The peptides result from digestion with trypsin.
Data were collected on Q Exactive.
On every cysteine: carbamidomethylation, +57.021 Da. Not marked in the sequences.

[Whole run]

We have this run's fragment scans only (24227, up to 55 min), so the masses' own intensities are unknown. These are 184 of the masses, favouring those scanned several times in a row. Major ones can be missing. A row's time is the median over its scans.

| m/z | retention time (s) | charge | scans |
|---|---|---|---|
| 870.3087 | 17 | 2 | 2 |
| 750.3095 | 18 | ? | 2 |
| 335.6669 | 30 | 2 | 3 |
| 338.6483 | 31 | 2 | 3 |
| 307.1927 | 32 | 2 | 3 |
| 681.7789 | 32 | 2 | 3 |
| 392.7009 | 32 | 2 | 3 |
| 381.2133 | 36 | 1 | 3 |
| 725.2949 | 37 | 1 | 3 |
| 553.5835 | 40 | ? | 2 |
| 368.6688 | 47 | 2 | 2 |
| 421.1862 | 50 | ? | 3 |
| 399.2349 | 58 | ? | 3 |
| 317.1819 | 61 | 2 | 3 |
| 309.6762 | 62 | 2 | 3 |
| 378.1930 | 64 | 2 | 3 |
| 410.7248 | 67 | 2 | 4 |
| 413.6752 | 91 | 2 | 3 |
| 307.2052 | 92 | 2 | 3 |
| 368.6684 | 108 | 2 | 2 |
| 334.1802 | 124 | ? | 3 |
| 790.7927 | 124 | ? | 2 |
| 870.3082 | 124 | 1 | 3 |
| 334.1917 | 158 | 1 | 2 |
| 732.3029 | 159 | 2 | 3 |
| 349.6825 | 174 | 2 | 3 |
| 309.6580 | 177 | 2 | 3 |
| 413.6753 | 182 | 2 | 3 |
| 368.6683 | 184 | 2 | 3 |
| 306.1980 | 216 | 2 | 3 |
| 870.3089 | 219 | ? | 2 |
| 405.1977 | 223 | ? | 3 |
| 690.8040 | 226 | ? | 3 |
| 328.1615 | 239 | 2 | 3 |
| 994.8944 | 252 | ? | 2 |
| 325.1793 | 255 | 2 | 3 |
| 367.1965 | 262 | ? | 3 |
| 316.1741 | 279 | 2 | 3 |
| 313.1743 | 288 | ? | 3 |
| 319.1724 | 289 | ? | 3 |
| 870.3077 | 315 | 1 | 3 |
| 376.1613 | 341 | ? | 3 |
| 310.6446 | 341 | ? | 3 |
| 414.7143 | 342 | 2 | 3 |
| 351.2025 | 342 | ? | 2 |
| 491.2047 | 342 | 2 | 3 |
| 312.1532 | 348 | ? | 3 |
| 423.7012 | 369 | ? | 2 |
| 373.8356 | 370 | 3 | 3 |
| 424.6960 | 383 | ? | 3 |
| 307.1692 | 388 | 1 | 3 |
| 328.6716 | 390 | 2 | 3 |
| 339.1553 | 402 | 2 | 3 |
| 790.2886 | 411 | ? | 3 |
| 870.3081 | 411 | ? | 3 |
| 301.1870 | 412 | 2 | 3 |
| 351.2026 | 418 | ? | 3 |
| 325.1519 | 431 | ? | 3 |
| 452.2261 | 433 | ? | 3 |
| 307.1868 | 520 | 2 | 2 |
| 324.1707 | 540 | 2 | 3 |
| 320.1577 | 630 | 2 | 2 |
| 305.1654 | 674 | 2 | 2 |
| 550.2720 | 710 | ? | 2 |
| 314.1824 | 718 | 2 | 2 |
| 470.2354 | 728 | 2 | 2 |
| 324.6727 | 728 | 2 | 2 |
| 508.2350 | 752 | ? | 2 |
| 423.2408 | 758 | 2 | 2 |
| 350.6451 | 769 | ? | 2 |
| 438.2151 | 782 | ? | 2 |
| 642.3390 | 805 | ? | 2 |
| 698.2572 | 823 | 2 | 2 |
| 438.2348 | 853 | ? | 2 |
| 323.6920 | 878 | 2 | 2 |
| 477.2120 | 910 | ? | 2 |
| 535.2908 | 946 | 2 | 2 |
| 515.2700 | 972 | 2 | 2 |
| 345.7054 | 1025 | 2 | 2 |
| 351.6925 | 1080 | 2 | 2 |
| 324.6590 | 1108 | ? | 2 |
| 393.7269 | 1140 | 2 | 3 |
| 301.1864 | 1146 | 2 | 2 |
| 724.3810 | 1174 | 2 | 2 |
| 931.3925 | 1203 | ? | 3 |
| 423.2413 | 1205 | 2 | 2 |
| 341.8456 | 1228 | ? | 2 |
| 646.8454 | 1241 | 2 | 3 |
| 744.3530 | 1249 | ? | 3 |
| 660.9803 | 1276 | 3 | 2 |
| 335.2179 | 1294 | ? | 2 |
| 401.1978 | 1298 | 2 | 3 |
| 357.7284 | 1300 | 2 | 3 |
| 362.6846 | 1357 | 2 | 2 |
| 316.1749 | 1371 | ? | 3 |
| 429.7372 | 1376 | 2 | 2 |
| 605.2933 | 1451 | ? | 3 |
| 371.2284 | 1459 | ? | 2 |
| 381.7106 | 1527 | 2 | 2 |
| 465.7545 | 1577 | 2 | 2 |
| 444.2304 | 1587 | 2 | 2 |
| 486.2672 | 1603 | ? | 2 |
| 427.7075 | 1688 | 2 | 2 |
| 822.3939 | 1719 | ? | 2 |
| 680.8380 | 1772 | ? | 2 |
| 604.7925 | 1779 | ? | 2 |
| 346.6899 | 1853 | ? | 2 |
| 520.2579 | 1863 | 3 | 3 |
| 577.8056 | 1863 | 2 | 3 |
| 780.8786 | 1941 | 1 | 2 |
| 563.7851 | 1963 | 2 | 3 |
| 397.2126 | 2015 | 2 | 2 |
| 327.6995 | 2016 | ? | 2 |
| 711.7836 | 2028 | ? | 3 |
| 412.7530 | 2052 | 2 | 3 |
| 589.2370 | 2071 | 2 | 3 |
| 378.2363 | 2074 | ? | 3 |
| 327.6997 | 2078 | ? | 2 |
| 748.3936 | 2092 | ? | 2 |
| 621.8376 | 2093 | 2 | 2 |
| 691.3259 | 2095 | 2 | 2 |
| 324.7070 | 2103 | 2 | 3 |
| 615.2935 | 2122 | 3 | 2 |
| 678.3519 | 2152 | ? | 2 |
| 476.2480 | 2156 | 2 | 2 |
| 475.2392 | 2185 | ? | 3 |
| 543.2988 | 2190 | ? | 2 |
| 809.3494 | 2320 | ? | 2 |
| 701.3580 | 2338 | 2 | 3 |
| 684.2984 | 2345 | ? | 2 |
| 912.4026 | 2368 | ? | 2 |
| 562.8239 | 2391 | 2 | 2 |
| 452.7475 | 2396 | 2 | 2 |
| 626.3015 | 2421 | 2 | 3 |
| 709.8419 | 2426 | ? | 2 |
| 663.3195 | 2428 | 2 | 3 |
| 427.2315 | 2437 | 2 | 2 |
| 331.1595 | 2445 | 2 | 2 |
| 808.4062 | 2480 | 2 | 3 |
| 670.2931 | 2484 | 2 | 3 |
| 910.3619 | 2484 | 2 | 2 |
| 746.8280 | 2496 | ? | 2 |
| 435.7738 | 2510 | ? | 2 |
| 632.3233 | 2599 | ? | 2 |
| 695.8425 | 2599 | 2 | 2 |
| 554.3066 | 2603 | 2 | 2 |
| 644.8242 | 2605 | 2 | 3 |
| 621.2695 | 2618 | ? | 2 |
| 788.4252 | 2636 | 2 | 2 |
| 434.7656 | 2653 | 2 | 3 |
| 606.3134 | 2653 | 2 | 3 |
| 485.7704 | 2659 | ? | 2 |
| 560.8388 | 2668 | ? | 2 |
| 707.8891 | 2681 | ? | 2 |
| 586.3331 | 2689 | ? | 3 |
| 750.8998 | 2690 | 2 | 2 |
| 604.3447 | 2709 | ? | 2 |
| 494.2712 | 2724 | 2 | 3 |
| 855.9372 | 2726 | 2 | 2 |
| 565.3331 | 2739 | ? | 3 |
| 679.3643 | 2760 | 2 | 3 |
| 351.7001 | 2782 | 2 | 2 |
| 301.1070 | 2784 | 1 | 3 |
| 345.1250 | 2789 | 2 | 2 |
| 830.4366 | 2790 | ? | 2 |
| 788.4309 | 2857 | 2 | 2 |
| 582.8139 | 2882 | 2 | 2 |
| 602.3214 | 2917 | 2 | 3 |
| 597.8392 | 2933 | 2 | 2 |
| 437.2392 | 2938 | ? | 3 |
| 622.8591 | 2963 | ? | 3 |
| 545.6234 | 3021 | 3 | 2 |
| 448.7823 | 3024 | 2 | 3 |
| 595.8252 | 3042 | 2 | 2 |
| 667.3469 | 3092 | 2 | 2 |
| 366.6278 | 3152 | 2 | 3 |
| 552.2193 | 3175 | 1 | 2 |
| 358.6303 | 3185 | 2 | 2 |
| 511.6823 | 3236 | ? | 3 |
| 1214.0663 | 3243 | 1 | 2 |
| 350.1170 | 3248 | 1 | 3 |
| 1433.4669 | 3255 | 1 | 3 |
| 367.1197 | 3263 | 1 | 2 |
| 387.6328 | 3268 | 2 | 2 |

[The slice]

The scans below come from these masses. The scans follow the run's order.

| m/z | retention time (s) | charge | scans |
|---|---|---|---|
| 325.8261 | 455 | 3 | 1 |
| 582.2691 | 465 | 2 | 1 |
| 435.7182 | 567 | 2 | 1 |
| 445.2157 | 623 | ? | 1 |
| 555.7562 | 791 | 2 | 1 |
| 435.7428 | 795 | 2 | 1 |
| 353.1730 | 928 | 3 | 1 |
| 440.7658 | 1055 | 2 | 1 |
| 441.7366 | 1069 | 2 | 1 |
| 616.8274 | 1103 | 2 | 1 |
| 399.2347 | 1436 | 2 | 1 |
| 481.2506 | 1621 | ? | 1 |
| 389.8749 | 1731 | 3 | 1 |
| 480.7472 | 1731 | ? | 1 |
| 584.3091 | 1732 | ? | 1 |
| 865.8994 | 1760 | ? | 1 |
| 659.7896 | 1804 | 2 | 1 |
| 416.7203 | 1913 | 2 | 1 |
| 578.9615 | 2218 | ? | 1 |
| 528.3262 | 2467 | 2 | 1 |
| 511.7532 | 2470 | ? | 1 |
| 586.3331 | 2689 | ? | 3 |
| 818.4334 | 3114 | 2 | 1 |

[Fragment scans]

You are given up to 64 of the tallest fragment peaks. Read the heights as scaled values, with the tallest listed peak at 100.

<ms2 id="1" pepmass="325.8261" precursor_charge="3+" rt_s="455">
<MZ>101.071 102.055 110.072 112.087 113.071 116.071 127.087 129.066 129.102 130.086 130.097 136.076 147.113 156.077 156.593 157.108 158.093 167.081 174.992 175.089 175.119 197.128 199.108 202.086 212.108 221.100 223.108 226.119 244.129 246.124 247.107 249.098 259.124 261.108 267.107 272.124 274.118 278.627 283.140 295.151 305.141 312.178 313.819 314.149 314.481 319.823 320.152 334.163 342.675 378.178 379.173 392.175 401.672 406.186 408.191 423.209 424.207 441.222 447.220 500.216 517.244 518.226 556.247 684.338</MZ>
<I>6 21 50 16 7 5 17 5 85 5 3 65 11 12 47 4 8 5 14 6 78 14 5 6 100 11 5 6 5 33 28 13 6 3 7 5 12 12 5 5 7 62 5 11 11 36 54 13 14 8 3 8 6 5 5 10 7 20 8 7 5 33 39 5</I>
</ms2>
Matched peaks: a1 = 101.07, immonium E = 102.06, immonium H = 110.07, immonium R-NH3 = 112.09, immonium Y = 136.08, y2++ = 156.59, y1-H2O = 157.11, y1-NH3 = 158.09, y1 = 175.12, y3-H2O++ = 212.11, int. KD = 244.13, int. EH-H2O = 249.10, b4-H2O++ = 259.12, int. EH = 267.11, b2-H2O = 274.12, y4++ = 278.63, y6+++ = 283.14, y2-NH3 = 295.15, y2 = 312.18, parent-H2O+++ = 319.82, parent-NH3+++ = 320.15, y5-NH3++ = 334.16, y5++ = 342.68, b6-H2O++ = 392.18, y3-H2O = 423.21, y6++ = 424.21, y3 = 441.22, b4-H2O = 517.24, b4-NH3 = 518.23, y4 = 556.25, y5 = 684.34
Candidates:
1. QYKDEHR [0.99]

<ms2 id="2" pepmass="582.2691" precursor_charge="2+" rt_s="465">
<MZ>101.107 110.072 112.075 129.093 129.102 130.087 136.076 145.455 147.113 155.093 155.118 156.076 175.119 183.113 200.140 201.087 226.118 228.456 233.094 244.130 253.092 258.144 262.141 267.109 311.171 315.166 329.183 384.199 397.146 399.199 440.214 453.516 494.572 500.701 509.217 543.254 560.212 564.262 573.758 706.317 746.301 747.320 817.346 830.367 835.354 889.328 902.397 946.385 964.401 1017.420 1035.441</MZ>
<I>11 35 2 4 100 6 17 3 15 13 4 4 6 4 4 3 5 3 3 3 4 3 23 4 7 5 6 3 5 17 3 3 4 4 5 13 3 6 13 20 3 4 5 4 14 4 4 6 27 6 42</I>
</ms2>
Matched peaks: a1 = 101.11, immonium H = 110.07, y1-H2O = 129.10, y1-NH3 = 130.09, immonium Y = 136.08, y1 = 147.11, b2-NH3 = 183.11, b2 = 200.14, int. AE = 201.09, y2-H2O = 244.13, int. HD = 253.09, y2 = 262.14, b3-H2O = 311.17, b3 = 329.18, int. GSHD = 397.15, y3 = 399.20, b4-H2O = 440.21, b9-NH3++ = 500.70, b9++ = 509.22, y5 = 543.25, parent-NH3++ = 573.76, y6 = 706.32, y7-H2O = 817.35, y7 = 835.35, b8 = 902.40, y8-H2O = 946.39, y8 = 964.40, b9 = 1017.42, y9 = 1035.44
Candidates:
1. KAEEYGSHDK [0.99]

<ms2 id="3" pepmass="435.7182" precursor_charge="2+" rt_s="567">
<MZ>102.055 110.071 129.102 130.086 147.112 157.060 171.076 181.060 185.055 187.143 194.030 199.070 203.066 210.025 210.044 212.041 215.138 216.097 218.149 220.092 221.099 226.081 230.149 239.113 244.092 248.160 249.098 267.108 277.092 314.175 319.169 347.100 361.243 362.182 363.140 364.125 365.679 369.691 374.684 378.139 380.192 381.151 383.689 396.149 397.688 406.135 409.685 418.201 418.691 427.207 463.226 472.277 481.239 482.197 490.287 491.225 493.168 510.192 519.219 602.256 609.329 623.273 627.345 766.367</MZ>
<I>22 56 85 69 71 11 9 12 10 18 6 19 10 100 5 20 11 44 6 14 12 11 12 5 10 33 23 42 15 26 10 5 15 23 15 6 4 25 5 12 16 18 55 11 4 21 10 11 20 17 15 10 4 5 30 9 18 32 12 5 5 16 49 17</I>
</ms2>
Matched peaks: immonium E = 102.06, immonium H = 110.07, y1-H2O = 129.10, y1-NH3 = 130.09, y1 = 147.11, int. LT-CO = 187.14, int. LT = 215.14, a2 = 216.10, b2-H2O = 226.08, y2-H2O = 230.15, int. EH-CO = 239.11, b2 = 244.09, y2 = 248.16, int. EH-H2O = 249.10, int. EH = 267.11, y5++ = 314.18, y3 = 361.24, int. HEL-H2O = 362.18, b3-H2O = 363.14, b3-NH3 = 364.13, y6-H2O++ = 369.69, int. EHE-H2O = 378.14, int. HEL = 380.19, b3 = 381.15, int. EHE = 396.15, parent-NH3++ = 427.21, y4-H2O = 472.28, int. HELT = 481.24, a4 = 482.20, y4 = 490.29, b4-NH3 = 493.17, b4 = 510.19, y5-H2O = 609.33, b5 = 623.27, y5 = 627.35
Candidates:
1. NEHELTK [0.99]

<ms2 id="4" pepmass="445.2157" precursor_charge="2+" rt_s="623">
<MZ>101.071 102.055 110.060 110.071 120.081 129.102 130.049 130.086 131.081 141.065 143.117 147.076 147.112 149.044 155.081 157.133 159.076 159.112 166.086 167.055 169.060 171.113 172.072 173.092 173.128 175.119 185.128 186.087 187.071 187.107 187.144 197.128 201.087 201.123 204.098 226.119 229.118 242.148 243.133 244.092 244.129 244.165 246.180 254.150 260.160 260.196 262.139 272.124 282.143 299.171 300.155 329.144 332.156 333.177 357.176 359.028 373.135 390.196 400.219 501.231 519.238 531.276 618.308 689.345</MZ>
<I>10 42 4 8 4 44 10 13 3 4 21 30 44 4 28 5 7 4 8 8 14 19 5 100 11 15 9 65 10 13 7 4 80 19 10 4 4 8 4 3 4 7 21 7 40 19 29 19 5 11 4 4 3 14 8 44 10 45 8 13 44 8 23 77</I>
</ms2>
Matched peaks: immonium E = 102.06, y1-H2O = 129.10, y1-NH3 = 130.09, int. AV-CO = 143.12, y1 = 147.11, int. EG-CO = 159.08, int. EG-H2O = 169.06, int. AV = 171.11, a2 = 173.09, int. EG = 187.07, b2 = 201.09, int. VE-CO = 201.12, int. VE = 229.12, int. GAD = 244.09, a3 = 244.13, y2 = 262.14, b3 = 272.12, int. EAV-H2O = 282.14, int. EAV = 300.16, y3 = 333.18, int. AVEG = 357.18, int. EGAD = 373.14, y4 = 390.20, y5-H2O = 501.23, y5 = 519.24, y6 = 618.31, y7 = 689.35
Candidates:
1. AEAVEGADK [0.99]

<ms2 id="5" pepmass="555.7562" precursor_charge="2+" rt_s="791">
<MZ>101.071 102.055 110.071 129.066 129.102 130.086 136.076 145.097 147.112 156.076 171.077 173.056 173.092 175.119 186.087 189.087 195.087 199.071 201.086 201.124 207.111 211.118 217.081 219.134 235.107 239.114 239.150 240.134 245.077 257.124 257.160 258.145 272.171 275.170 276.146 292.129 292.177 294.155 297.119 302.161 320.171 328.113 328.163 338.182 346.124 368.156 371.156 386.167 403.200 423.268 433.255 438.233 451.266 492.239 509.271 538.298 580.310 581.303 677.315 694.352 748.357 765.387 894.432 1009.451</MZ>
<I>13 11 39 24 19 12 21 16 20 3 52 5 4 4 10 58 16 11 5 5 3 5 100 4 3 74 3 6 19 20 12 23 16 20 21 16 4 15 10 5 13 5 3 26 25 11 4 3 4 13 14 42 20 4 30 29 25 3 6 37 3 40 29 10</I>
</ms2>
Matched peaks: immonium Q = 101.07, immonium E = 102.06, y1-H2O = 129.10, y1-NH3 = 130.09, immonium Y = 136.08, y1 = 147.11, int. EA-CO = 173.09, int. AN = 186.09, a2 = 189.09, b2-H2O = 199.07, int. EA = 201.09, int. AY-CO = 207.11, b2 = 217.08, int. AY = 235.11, int. DE = 245.08, int. ANA = 257.12, y2-H2O = 257.16, y2-NH3 = 258.15, y2 = 275.17, int. YQ = 292.13, b3-H2O = 328.11, int. ANAA = 328.16, b3 = 346.12, int. EANA = 386.17, y3 = 438.23, y4-NH3 = 492.24, y4 = 509.27, y5 = 580.31, y6 = 694.35, y7-NH3 = 748.36, y7 = 765.39, y8 = 894.43, y9 = 1009.45
Candidates:
1. TDEANAAYQK [0.99]

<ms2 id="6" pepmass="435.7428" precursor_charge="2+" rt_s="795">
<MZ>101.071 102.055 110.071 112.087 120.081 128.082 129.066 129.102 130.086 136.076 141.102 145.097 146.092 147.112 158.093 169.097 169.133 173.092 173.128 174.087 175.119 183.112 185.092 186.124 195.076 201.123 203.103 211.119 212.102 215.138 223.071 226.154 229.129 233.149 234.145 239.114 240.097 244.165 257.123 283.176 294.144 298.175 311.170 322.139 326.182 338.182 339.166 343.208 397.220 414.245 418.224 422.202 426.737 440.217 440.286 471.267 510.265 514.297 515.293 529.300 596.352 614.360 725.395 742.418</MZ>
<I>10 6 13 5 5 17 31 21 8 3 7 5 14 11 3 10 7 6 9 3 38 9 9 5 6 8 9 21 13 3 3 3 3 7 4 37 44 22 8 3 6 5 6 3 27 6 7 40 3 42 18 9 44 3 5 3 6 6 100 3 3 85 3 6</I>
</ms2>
Matched peaks: a1 = 101.07, immonium R-NH3 = 112.09, int. AP-CO = 141.10, int. TA-CO = 145.10, y1-NH3 = 158.09, int. AP = 169.10, int. TA = 173.09, int. VT-CO = 173.13, y1 = 175.12, int. VT-H2O = 183.11, int. VT = 201.12, a2 = 229.13, b2-H2O = 239.11, b2-NH3 = 240.10, b2 = 257.12, y3-NH3 = 326.18, b3-H2O = 338.18, b3-NH3 = 339.17, y3 = 343.21, y4-NH3 = 397.22, y4 = 414.25, parent-H2O++ = 426.74, b4-NH3 = 440.22, b5-H2O = 510.27, y5 = 515.29, y6-H2O = 596.35, y6 = 614.36, y7-NH3 = 725.40, y7 = 742.42
Candidates:
1. QQVTAPAR [0.99]

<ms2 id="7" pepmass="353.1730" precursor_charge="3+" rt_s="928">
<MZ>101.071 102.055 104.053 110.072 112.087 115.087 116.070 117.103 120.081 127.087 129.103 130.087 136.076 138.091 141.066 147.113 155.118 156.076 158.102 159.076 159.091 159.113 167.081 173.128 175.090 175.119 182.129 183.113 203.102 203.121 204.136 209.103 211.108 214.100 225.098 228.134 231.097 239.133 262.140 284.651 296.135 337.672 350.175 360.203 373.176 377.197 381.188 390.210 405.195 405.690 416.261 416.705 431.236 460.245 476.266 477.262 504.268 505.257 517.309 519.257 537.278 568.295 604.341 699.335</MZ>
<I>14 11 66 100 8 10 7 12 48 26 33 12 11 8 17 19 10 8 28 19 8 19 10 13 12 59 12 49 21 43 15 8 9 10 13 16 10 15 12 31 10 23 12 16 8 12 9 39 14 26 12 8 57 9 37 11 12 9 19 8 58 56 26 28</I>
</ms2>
Matched peaks: immonium Q = 101.07, immonium M = 104.05, immonium H = 110.07, immonium R-NH3 = 112.09, y1 = 175.12, a2 = 203.12, y5++ = 284.65, y6++ = 350.18, y3 = 360.20, y7-NH3++ = 405.69, y4 = 431.24, y5 = 568.30, y6 = 699.34
Candidates:
1. MVQMHANAR [0.99]

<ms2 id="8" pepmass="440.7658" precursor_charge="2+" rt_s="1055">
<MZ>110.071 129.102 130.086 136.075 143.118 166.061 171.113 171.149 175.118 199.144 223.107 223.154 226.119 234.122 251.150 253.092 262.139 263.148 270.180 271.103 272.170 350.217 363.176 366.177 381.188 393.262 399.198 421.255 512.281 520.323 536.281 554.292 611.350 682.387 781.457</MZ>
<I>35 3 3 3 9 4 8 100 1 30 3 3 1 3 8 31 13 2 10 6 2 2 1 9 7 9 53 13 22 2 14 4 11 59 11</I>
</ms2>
Matched peaks: immonium H = 110.07, y1-H2O = 129.10, y1-NH3 = 130.09, int. VA-CO = 143.12, int. VA = 171.11, a2 = 171.15, b2 = 199.14, int. LH-CO = 223.15, int. LH = 251.15, int. HD = 253.09, y2 = 262.14, b3 = 270.18, int. VLH = 350.22, int. LHD = 366.18, y3-H2O = 381.19, y3 = 399.20, int. AVLH = 421.26, y4 = 512.28, y5 = 611.35, y6 = 682.39, y7 = 781.46
Candidates:
1. VVAVLHDK [0.99]

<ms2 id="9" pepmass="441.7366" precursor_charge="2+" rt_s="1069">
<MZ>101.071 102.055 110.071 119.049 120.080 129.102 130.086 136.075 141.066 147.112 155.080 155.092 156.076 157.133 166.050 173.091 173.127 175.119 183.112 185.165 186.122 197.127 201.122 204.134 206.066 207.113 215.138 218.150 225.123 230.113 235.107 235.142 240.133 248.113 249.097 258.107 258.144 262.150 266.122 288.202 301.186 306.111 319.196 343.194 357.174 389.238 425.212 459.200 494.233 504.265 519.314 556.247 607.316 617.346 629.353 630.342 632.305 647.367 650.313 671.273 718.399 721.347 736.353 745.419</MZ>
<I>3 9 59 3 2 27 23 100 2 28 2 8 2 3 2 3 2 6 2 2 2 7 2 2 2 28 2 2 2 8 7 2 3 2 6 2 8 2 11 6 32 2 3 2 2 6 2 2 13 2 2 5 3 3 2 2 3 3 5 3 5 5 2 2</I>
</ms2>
Matched peaks: immonium Q = 101.07, immonium E = 102.06, immonium H = 110.07, y1-H2O = 129.10, y1-NH3 = 130.09, y1 = 147.11, b2-H2O = 248.11, b2-NH3 = 249.10, y2-H2O = 258.14, b2 = 266.12, int. QLD = 357.17, y3 = 389.24, b4 = 494.23, y4 = 504.27, b5 = 607.32, y5 = 617.35, b6 = 736.35
Candidates:
1. HQLDLEK [0.99]

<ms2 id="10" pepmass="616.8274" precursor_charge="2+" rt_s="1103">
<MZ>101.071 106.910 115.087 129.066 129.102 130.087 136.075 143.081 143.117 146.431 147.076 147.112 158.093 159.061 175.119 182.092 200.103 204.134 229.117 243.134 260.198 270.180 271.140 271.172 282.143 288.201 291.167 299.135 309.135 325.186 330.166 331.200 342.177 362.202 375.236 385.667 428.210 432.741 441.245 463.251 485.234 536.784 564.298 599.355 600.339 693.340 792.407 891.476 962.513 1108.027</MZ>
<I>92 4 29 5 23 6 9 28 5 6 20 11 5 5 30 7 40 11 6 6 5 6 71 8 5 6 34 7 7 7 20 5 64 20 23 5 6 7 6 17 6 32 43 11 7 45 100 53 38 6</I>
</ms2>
Matched peaks: immonium Q = 101.07, a2 = 115.09, y1-H2O = 129.10, y1-NH3 = 130.09, b2 = 143.08, y1 = 147.11, int. AQ = 200.10, y2 = 204.13, int. VE = 229.12, int. AVV = 270.18, b3 = 271.14, y3 = 291.17, int. VET = 330.17, b4 = 342.18, y4 = 362.20, b5 = 441.25, y5 = 463.25, y11-H2O++ = 536.78, y6 = 564.30, y7 = 693.34, y8 = 792.41, y9 = 891.48, y10 = 962.51
Candidates:
1. AAQAVVETTASGK [0.99]

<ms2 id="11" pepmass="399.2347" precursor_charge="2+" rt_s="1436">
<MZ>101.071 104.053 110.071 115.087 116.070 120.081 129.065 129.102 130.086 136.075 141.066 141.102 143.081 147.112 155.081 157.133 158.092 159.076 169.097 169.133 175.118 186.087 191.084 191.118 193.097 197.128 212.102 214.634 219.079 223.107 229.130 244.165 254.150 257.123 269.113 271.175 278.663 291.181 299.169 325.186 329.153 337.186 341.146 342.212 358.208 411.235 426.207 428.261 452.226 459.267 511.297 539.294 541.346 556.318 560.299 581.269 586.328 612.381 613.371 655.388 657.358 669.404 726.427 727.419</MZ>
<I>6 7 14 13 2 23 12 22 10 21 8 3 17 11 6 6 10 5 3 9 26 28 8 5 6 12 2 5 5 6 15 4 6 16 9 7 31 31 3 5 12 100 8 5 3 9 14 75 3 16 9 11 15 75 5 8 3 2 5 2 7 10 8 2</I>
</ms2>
Matched peaks: a2 = 101.07, b2 = 129.07, a3 = 158.09, y1 = 175.12, b3 = 186.09, y4++ = 214.63, a4 = 229.13, int. PVG = 254.15, b4 = 257.12, y5++ = 271.18, int. GGAL = 299.17, y4-NH3 = 411.24, y4 = 428.26, y5 = 541.35, y6 = 612.38, y7 = 669.40, y8 = 726.43
Candidates:
1. AGGALPVGR [0.99]

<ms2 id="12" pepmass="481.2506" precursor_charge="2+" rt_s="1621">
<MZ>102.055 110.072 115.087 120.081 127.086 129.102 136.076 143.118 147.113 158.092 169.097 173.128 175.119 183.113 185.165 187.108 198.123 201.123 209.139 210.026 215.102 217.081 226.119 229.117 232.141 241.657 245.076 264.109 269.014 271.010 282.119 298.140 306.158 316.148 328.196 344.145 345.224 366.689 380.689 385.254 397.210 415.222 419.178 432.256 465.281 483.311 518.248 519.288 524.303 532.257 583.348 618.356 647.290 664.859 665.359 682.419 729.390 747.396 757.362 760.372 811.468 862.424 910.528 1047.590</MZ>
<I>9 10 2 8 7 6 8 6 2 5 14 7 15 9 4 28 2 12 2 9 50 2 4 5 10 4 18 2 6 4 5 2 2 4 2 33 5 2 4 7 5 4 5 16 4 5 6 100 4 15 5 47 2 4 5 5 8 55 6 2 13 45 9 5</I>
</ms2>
Matched peaks: immonium E = 102.06, y1-NH3 = 158.09, int. SL-CO = 173.13, y1 = 175.12, int. SL-H2O = 183.11, a2 = 187.11, int. SL = 201.12, b2 = 215.10, int. DE-CO = 217.08, int. EV = 229.12, y2 = 232.14, int. DE = 245.08, a3 = 316.15, y3-NH3 = 328.20, b3 = 344.15, y3 = 345.22, y4 = 432.26, y5 = 519.29, y6 = 618.36, y7-H2O = 729.39, y7 = 747.40, y8 = 862.42
Candidates:
1. VDEVSSLGR [0.99]

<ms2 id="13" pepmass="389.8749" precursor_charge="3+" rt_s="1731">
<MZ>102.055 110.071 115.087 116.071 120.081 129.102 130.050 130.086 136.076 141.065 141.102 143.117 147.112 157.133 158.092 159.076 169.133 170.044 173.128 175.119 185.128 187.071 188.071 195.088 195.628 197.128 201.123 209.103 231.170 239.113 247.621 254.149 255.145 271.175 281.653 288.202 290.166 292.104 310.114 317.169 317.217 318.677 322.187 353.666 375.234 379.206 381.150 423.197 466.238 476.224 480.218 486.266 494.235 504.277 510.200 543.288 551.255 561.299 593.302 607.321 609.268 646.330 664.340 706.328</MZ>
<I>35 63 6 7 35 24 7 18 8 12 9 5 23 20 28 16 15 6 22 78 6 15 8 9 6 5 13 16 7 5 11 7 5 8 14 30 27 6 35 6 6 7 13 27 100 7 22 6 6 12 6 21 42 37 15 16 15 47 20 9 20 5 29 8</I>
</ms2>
Matched peaks: immonium E = 102.06, immonium H = 110.07, a2 = 157.13, y1-NH3 = 158.09, int. GE-CO = 159.08, int. SL-CO = 173.13, y1 = 175.12, b2 = 185.13, int. GE = 187.07, int. HG = 195.09, int. SL = 201.12, int. AH = 209.10, b5++ = 247.62, y2-NH3 = 271.18, y2 = 288.20, int. HGD = 310.11, b3 = 322.19, y3 = 375.23, b4 = 379.21, int. AHGD = 381.15, int. HGDL = 423.20, a5 = 466.24, b5-H2O = 476.22, y4-H2O = 486.27, b5 = 494.24, y4 = 504.28, y5-H2O = 543.29, y5 = 561.30, b6 = 607.32, b7-H2O = 646.33, b7 = 664.34
Candidates:
1. LAHGDLGESLR [0.99]

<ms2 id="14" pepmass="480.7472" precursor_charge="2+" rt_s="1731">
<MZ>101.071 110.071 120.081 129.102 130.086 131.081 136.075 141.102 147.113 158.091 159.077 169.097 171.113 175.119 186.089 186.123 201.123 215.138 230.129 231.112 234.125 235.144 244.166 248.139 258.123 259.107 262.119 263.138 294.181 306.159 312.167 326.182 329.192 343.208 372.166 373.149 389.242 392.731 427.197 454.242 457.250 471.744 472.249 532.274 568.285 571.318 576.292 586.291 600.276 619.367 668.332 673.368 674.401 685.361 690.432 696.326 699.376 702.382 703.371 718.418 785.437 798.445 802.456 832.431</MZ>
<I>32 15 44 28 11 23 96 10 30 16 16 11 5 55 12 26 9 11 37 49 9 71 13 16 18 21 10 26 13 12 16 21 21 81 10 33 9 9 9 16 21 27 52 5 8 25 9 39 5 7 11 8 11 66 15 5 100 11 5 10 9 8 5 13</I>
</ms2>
Matched peaks: a1 = 101.07, immonium F = 120.08, y1-NH3 = 158.09, y1 = 175.12, a2 = 248.14, b2-H2O = 258.12, b2-NH3 = 259.11, y3-NH3 = 326.18, y3 = 343.21, b3-H2O = 372.17, b3-NH3 = 373.15, y4-H2O = 454.24, parent-H2O++ = 471.74, y4 = 472.25, y5 = 571.32, b5-H2O = 600.28, y6-NH3 = 668.33, y6 = 685.36, y7 = 832.43
Candidates:
1. QFNVEPAR [0.99]

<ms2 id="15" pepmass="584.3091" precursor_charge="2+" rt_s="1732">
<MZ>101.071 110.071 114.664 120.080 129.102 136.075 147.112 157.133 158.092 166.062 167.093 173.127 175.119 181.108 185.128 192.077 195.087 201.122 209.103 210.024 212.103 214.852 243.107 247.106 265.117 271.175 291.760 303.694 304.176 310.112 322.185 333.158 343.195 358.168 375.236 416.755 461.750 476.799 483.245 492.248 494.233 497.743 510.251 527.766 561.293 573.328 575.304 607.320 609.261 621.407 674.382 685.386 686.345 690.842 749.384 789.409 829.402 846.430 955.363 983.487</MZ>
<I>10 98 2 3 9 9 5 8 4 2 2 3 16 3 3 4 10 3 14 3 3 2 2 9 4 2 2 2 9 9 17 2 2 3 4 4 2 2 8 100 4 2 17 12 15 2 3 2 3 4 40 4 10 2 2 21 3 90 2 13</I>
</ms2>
Same neutral mass as scan 13, in a different charge state and at about the same time. Shared peaks include scan 13's b2, b3, b5, b6, y1, y3 and y5.
Matched peaks: immonium H = 110.07, a2 = 157.13, y1-NH3 = 158.09, int. HG-CO = 167.09, int. SL-CO = 173.13, y1 = 175.12, int. AH-CO = 181.11, b2 = 185.13, int. HG = 195.09, int. SL = 201.12, int. AH = 209.10, y2-NH3 = 271.18, b3-H2O = 304.18, int. HGD = 310.11, b3 = 322.19, y3 = 375.24, y9-H2O++ = 483.25, y9++ = 492.25, b5 = 494.23, y10++ = 527.77, y5 = 561.29, parent-H2O++ = 575.30, b6 = 607.32, y6 = 674.38, y7 = 789.41, y8-NH3 = 829.40, y8 = 846.43, y9 = 983.49
Candidates:
1. LAHGDLGESLR [0.99]

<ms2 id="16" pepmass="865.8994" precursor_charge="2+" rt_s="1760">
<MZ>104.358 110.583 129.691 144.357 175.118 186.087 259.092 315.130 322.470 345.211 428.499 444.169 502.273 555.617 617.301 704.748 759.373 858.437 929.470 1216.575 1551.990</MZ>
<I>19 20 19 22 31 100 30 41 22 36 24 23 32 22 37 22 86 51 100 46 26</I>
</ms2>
Matched peaks: y1 = 175.12, b2 = 186.09, int. EE = 259.09, b3 = 315.13, b4 = 444.17, y4 = 502.27, y5 = 617.30, y7 = 759.37, y8 = 858.44, y9 = 929.47, y12 = 1216.58
Candidates:
1. NAEEASEAAVAADQQAR [0.99]

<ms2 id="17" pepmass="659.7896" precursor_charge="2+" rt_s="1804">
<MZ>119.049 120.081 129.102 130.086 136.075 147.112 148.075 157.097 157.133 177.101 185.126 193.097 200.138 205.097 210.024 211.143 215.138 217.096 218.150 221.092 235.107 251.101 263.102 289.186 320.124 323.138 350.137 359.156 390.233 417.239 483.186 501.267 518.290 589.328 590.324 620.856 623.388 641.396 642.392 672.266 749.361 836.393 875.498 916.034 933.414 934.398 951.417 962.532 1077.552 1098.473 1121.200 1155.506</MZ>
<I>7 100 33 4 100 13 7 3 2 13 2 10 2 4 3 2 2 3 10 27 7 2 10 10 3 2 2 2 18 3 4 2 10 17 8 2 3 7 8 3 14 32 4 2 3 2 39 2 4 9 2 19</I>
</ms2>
Matched peaks: immonium F = 120.08, y1-H2O = 129.10, y1-NH3 = 130.09, immonium Y = 136.08, y1 = 147.11, int. GF-CO = 177.10, a2 = 193.10, y2-H2O = 200.14, int. GF = 205.10, y2 = 218.15, b2 = 221.09, int. FD-CO = 235.11, int. FD = 263.10, y3 = 289.19, int. GFD = 320.12, y4 = 390.23, b4 = 483.19, y5-NH3 = 501.27, y5 = 518.29, y6 = 589.33, y7 = 749.36, y8 = 836.39, y9-H2O = 933.41, y9-NH3 = 934.40, y9 = 951.42, y11 = 1155.51
Candidates:
1. YGFDSCAQTAAK [0.99]

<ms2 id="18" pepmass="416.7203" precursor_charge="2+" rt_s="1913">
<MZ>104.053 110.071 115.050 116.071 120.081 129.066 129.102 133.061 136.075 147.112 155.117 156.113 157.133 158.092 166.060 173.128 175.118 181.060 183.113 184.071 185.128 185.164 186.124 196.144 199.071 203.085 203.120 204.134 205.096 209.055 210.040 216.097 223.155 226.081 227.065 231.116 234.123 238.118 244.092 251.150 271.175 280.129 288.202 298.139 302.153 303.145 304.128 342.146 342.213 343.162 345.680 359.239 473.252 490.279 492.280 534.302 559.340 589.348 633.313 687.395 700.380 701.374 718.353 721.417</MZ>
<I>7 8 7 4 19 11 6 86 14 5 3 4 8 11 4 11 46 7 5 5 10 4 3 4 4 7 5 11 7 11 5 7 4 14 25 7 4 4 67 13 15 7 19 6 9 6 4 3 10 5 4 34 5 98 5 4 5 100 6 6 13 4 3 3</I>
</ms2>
Matched peaks: immonium M = 104.05, int. AL-CO = 157.13, y1-NH3 = 158.09, y1 = 175.12, int. AL = 185.13, int. MA = 203.09, int. VM-CO = 203.12, a2 = 216.10, b2-H2O = 226.08, b2-NH3 = 227.07, int. VM = 231.12, b2 = 244.09, y2-NH3 = 271.18, y2 = 288.20, int. VMA = 302.15, y3-NH3 = 342.21, b3 = 343.16, y3 = 359.24, y4-NH3 = 473.25, y4 = 490.28, y5 = 589.35, y6-NH3 = 700.38
Candidates:
1. DQVMALR [0.99]

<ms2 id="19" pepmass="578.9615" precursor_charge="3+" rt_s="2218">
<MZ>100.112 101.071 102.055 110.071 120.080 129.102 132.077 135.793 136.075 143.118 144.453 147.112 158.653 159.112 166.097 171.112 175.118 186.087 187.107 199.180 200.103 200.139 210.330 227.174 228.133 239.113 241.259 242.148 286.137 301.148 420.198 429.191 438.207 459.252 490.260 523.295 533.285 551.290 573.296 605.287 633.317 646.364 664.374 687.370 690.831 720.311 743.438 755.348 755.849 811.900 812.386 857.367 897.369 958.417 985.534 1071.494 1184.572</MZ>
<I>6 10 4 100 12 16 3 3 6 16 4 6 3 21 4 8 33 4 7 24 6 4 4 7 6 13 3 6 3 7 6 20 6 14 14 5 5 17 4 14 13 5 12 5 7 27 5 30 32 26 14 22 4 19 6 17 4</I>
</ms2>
Matched peaks: immonium Q = 101.07, immonium H = 110.07, y1 = 175.12, int. IL-CO = 199.18, int. AQ = 200.10, int. IL = 227.17, b2 = 239.11, int. QI = 242.15, int. TAQ = 301.15, b4-H2O = 420.20, y7++ = 429.19, b4 = 438.21, y4 = 490.26, a5 = 523.30, b5-H2O = 533.29, b5 = 551.29, y5 = 605.29, b6-H2O = 646.36, b6 = 664.37, y6 = 720.31, y7 = 857.37, y8 = 958.42, y9 = 1071.49, y10 = 1184.57
Candidates:
1. HTAQILLTHDDLSDR [0.99]

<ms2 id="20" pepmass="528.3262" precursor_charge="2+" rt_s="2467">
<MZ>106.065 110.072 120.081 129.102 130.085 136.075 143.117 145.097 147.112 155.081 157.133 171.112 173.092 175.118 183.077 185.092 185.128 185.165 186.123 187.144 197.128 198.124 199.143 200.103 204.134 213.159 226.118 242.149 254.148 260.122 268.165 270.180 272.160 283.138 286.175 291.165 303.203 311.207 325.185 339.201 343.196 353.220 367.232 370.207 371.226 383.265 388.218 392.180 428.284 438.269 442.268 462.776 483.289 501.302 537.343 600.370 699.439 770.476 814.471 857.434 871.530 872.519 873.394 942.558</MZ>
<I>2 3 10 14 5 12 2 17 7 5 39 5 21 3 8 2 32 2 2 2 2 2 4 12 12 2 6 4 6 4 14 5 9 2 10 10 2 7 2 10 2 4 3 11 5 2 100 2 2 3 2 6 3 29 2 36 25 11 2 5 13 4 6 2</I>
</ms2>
Matched peaks: y1-H2O = 129.10, y1-NH3 = 130.09, int. AV-CO = 143.12, int. AT-CO = 145.10, y1 = 147.11, int. AT-H2O = 155.08, a2 = 157.13, int. AV = 171.11, int. AT = 173.09, int. PS = 185.09, b2 = 185.13, int. VL-CO = 185.17, y2-H2O = 186.12, int. VV = 199.14, y2 = 204.13, int. VL = 213.16, y5-H2O++ = 242.15, int. TAV-H2O = 254.15, b3-H2O = 268.17, int. AVV = 270.18, int. TAV = 272.16, b3 = 286.18, y3 = 291.17, b4-H2O = 339.20, int. ATAV = 343.20, y4-H2O = 370.21, int. TAVV = 371.23, int. AVVL = 383.27, y4 = 388.22, b5-H2O = 438.27, y10-H2O++ = 462.78, y5-H2O = 483.29, y5 = 501.30, b6-H2O = 537.34, y6 = 600.37, y7 = 699.44, y8 = 770.48, y9 = 871.53, y10 = 942.56
Candidates:
1. LATAVVLPSGK [0.99]

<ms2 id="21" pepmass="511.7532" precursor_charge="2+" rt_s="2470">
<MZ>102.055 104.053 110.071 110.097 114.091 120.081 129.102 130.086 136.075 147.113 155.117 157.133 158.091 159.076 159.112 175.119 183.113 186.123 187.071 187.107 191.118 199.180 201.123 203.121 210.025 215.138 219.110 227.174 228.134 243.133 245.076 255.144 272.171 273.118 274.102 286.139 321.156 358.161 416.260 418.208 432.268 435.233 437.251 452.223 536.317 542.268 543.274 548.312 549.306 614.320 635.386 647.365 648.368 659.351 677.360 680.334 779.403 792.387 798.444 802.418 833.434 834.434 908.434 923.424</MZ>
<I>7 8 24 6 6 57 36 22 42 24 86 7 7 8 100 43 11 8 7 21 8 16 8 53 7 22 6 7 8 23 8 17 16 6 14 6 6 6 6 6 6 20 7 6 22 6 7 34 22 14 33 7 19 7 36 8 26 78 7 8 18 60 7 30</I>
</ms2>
Matched peaks: immonium E = 102.06, immonium M = 104.05, immonium Y = 136.08, y1-NH3 = 158.09, y1 = 175.12, a2 = 203.12, y2-NH3 = 255.14, y2 = 272.17, int. DEL = 358.16, y3-NH3 = 418.21, y3 = 435.23, y4 = 548.31, y5-H2O = 659.35, y5 = 677.36, y6 = 792.39, y7 = 923.42
Candidates:
1. VMDELYPR [0.99]

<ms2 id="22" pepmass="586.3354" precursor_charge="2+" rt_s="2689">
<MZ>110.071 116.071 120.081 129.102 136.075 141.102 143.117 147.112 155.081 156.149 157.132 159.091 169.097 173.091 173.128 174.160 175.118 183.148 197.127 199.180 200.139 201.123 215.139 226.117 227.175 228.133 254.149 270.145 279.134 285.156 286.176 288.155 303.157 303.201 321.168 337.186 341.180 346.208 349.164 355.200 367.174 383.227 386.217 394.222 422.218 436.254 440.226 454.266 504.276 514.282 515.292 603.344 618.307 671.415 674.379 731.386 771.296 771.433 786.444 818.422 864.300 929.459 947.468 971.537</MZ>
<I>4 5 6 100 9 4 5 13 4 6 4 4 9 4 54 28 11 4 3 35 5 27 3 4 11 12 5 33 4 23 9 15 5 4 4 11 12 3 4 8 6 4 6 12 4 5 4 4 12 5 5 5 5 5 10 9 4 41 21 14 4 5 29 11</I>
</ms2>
Matched peaks: y1-H2O = 129.10, y1 = 147.11, a2 = 173.13, y2-H2O = 200.14, b2 = 201.12, int. AVG = 228.13, b3-H2O = 270.15, b3 = 288.16, y4 = 346.21, b4-H2O = 383.23, y9++ = 386.22, y6 = 504.28, y7 = 603.34, y8 = 674.38, y9 = 771.43
Candidates:
1. SISLPAVGTGAAK [0.98]

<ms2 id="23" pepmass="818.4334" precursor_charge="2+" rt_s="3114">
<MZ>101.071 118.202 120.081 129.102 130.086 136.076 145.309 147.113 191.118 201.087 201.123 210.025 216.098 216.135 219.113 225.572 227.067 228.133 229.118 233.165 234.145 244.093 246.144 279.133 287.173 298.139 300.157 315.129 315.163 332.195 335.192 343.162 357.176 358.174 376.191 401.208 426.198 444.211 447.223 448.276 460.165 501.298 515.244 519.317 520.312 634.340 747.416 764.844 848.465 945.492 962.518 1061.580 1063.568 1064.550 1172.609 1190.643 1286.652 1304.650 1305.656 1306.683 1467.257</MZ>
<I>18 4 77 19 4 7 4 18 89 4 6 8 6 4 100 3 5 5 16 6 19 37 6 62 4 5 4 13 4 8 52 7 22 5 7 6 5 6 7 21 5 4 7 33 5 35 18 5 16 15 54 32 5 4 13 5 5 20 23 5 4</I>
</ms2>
Matched peaks: immonium Q = 101.07, immonium F = 120.08, y1-H2O = 129.10, y1-NH3 = 130.09, y1 = 147.11, a2 = 191.12, int. ID-CO = 201.12, int. NT = 216.10, y2-H2O = 216.14, b2 = 219.11, int. QV = 228.13, int. ID = 229.12, y2 = 234.15, int. DQ = 244.09, int. IDA = 300.16, int. VNT = 315.16, b3 = 332.20, y3 = 335.19, int. DQV = 343.16, int. IDQ = 357.18, int. NTID = 444.21, b4 = 447.22, y4 = 448.28, y5-H2O = 501.30, y5 = 519.32, y6 = 634.34, y7 = 747.42, y8 = 848.47, y9-NH3 = 945.49, y9 = 962.52, y10 = 1061.58, y11-NH3 = 1172.61, y12-H2O = 1286.65
Candidates:
1. AFIDQVNTIDAITSK [0.99]

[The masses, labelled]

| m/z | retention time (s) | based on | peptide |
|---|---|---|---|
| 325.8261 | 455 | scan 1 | QYKDEHR |
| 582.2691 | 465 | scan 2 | KAEEYGSHDK |
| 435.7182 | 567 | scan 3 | NEHELTK |
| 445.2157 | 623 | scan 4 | AEAVEGADK |
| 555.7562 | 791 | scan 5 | TDEANAAYQK |
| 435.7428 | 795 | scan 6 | QQVTAPAR |
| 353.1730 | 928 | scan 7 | MVQMHANAR |
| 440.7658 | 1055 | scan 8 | VVAVLHDK |
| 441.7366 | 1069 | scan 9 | HQLDLEK |
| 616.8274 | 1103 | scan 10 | AAQAVVETTASGK |
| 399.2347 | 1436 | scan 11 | AGGALPVGR |
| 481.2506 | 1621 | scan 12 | VDEVSSLGR |
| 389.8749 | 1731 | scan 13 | LAHGDLGESLR |
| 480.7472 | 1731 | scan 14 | QFNVEPAR |
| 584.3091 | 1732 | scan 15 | LAHGDLGESLR |
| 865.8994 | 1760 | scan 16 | NAEEASEAAVAADQQAR |
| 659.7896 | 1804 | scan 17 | YGFDSCAQTAAK |
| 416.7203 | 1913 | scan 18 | DQVMALR |
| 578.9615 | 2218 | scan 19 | HTAQILLTHDDLSDR |
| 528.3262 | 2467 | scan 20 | LATAVVLPSGK |
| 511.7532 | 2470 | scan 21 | VMDELYPR |
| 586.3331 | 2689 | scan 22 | SISLPAVGTGAAK |
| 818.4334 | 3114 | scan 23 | AFIDQVNTIDAITSK |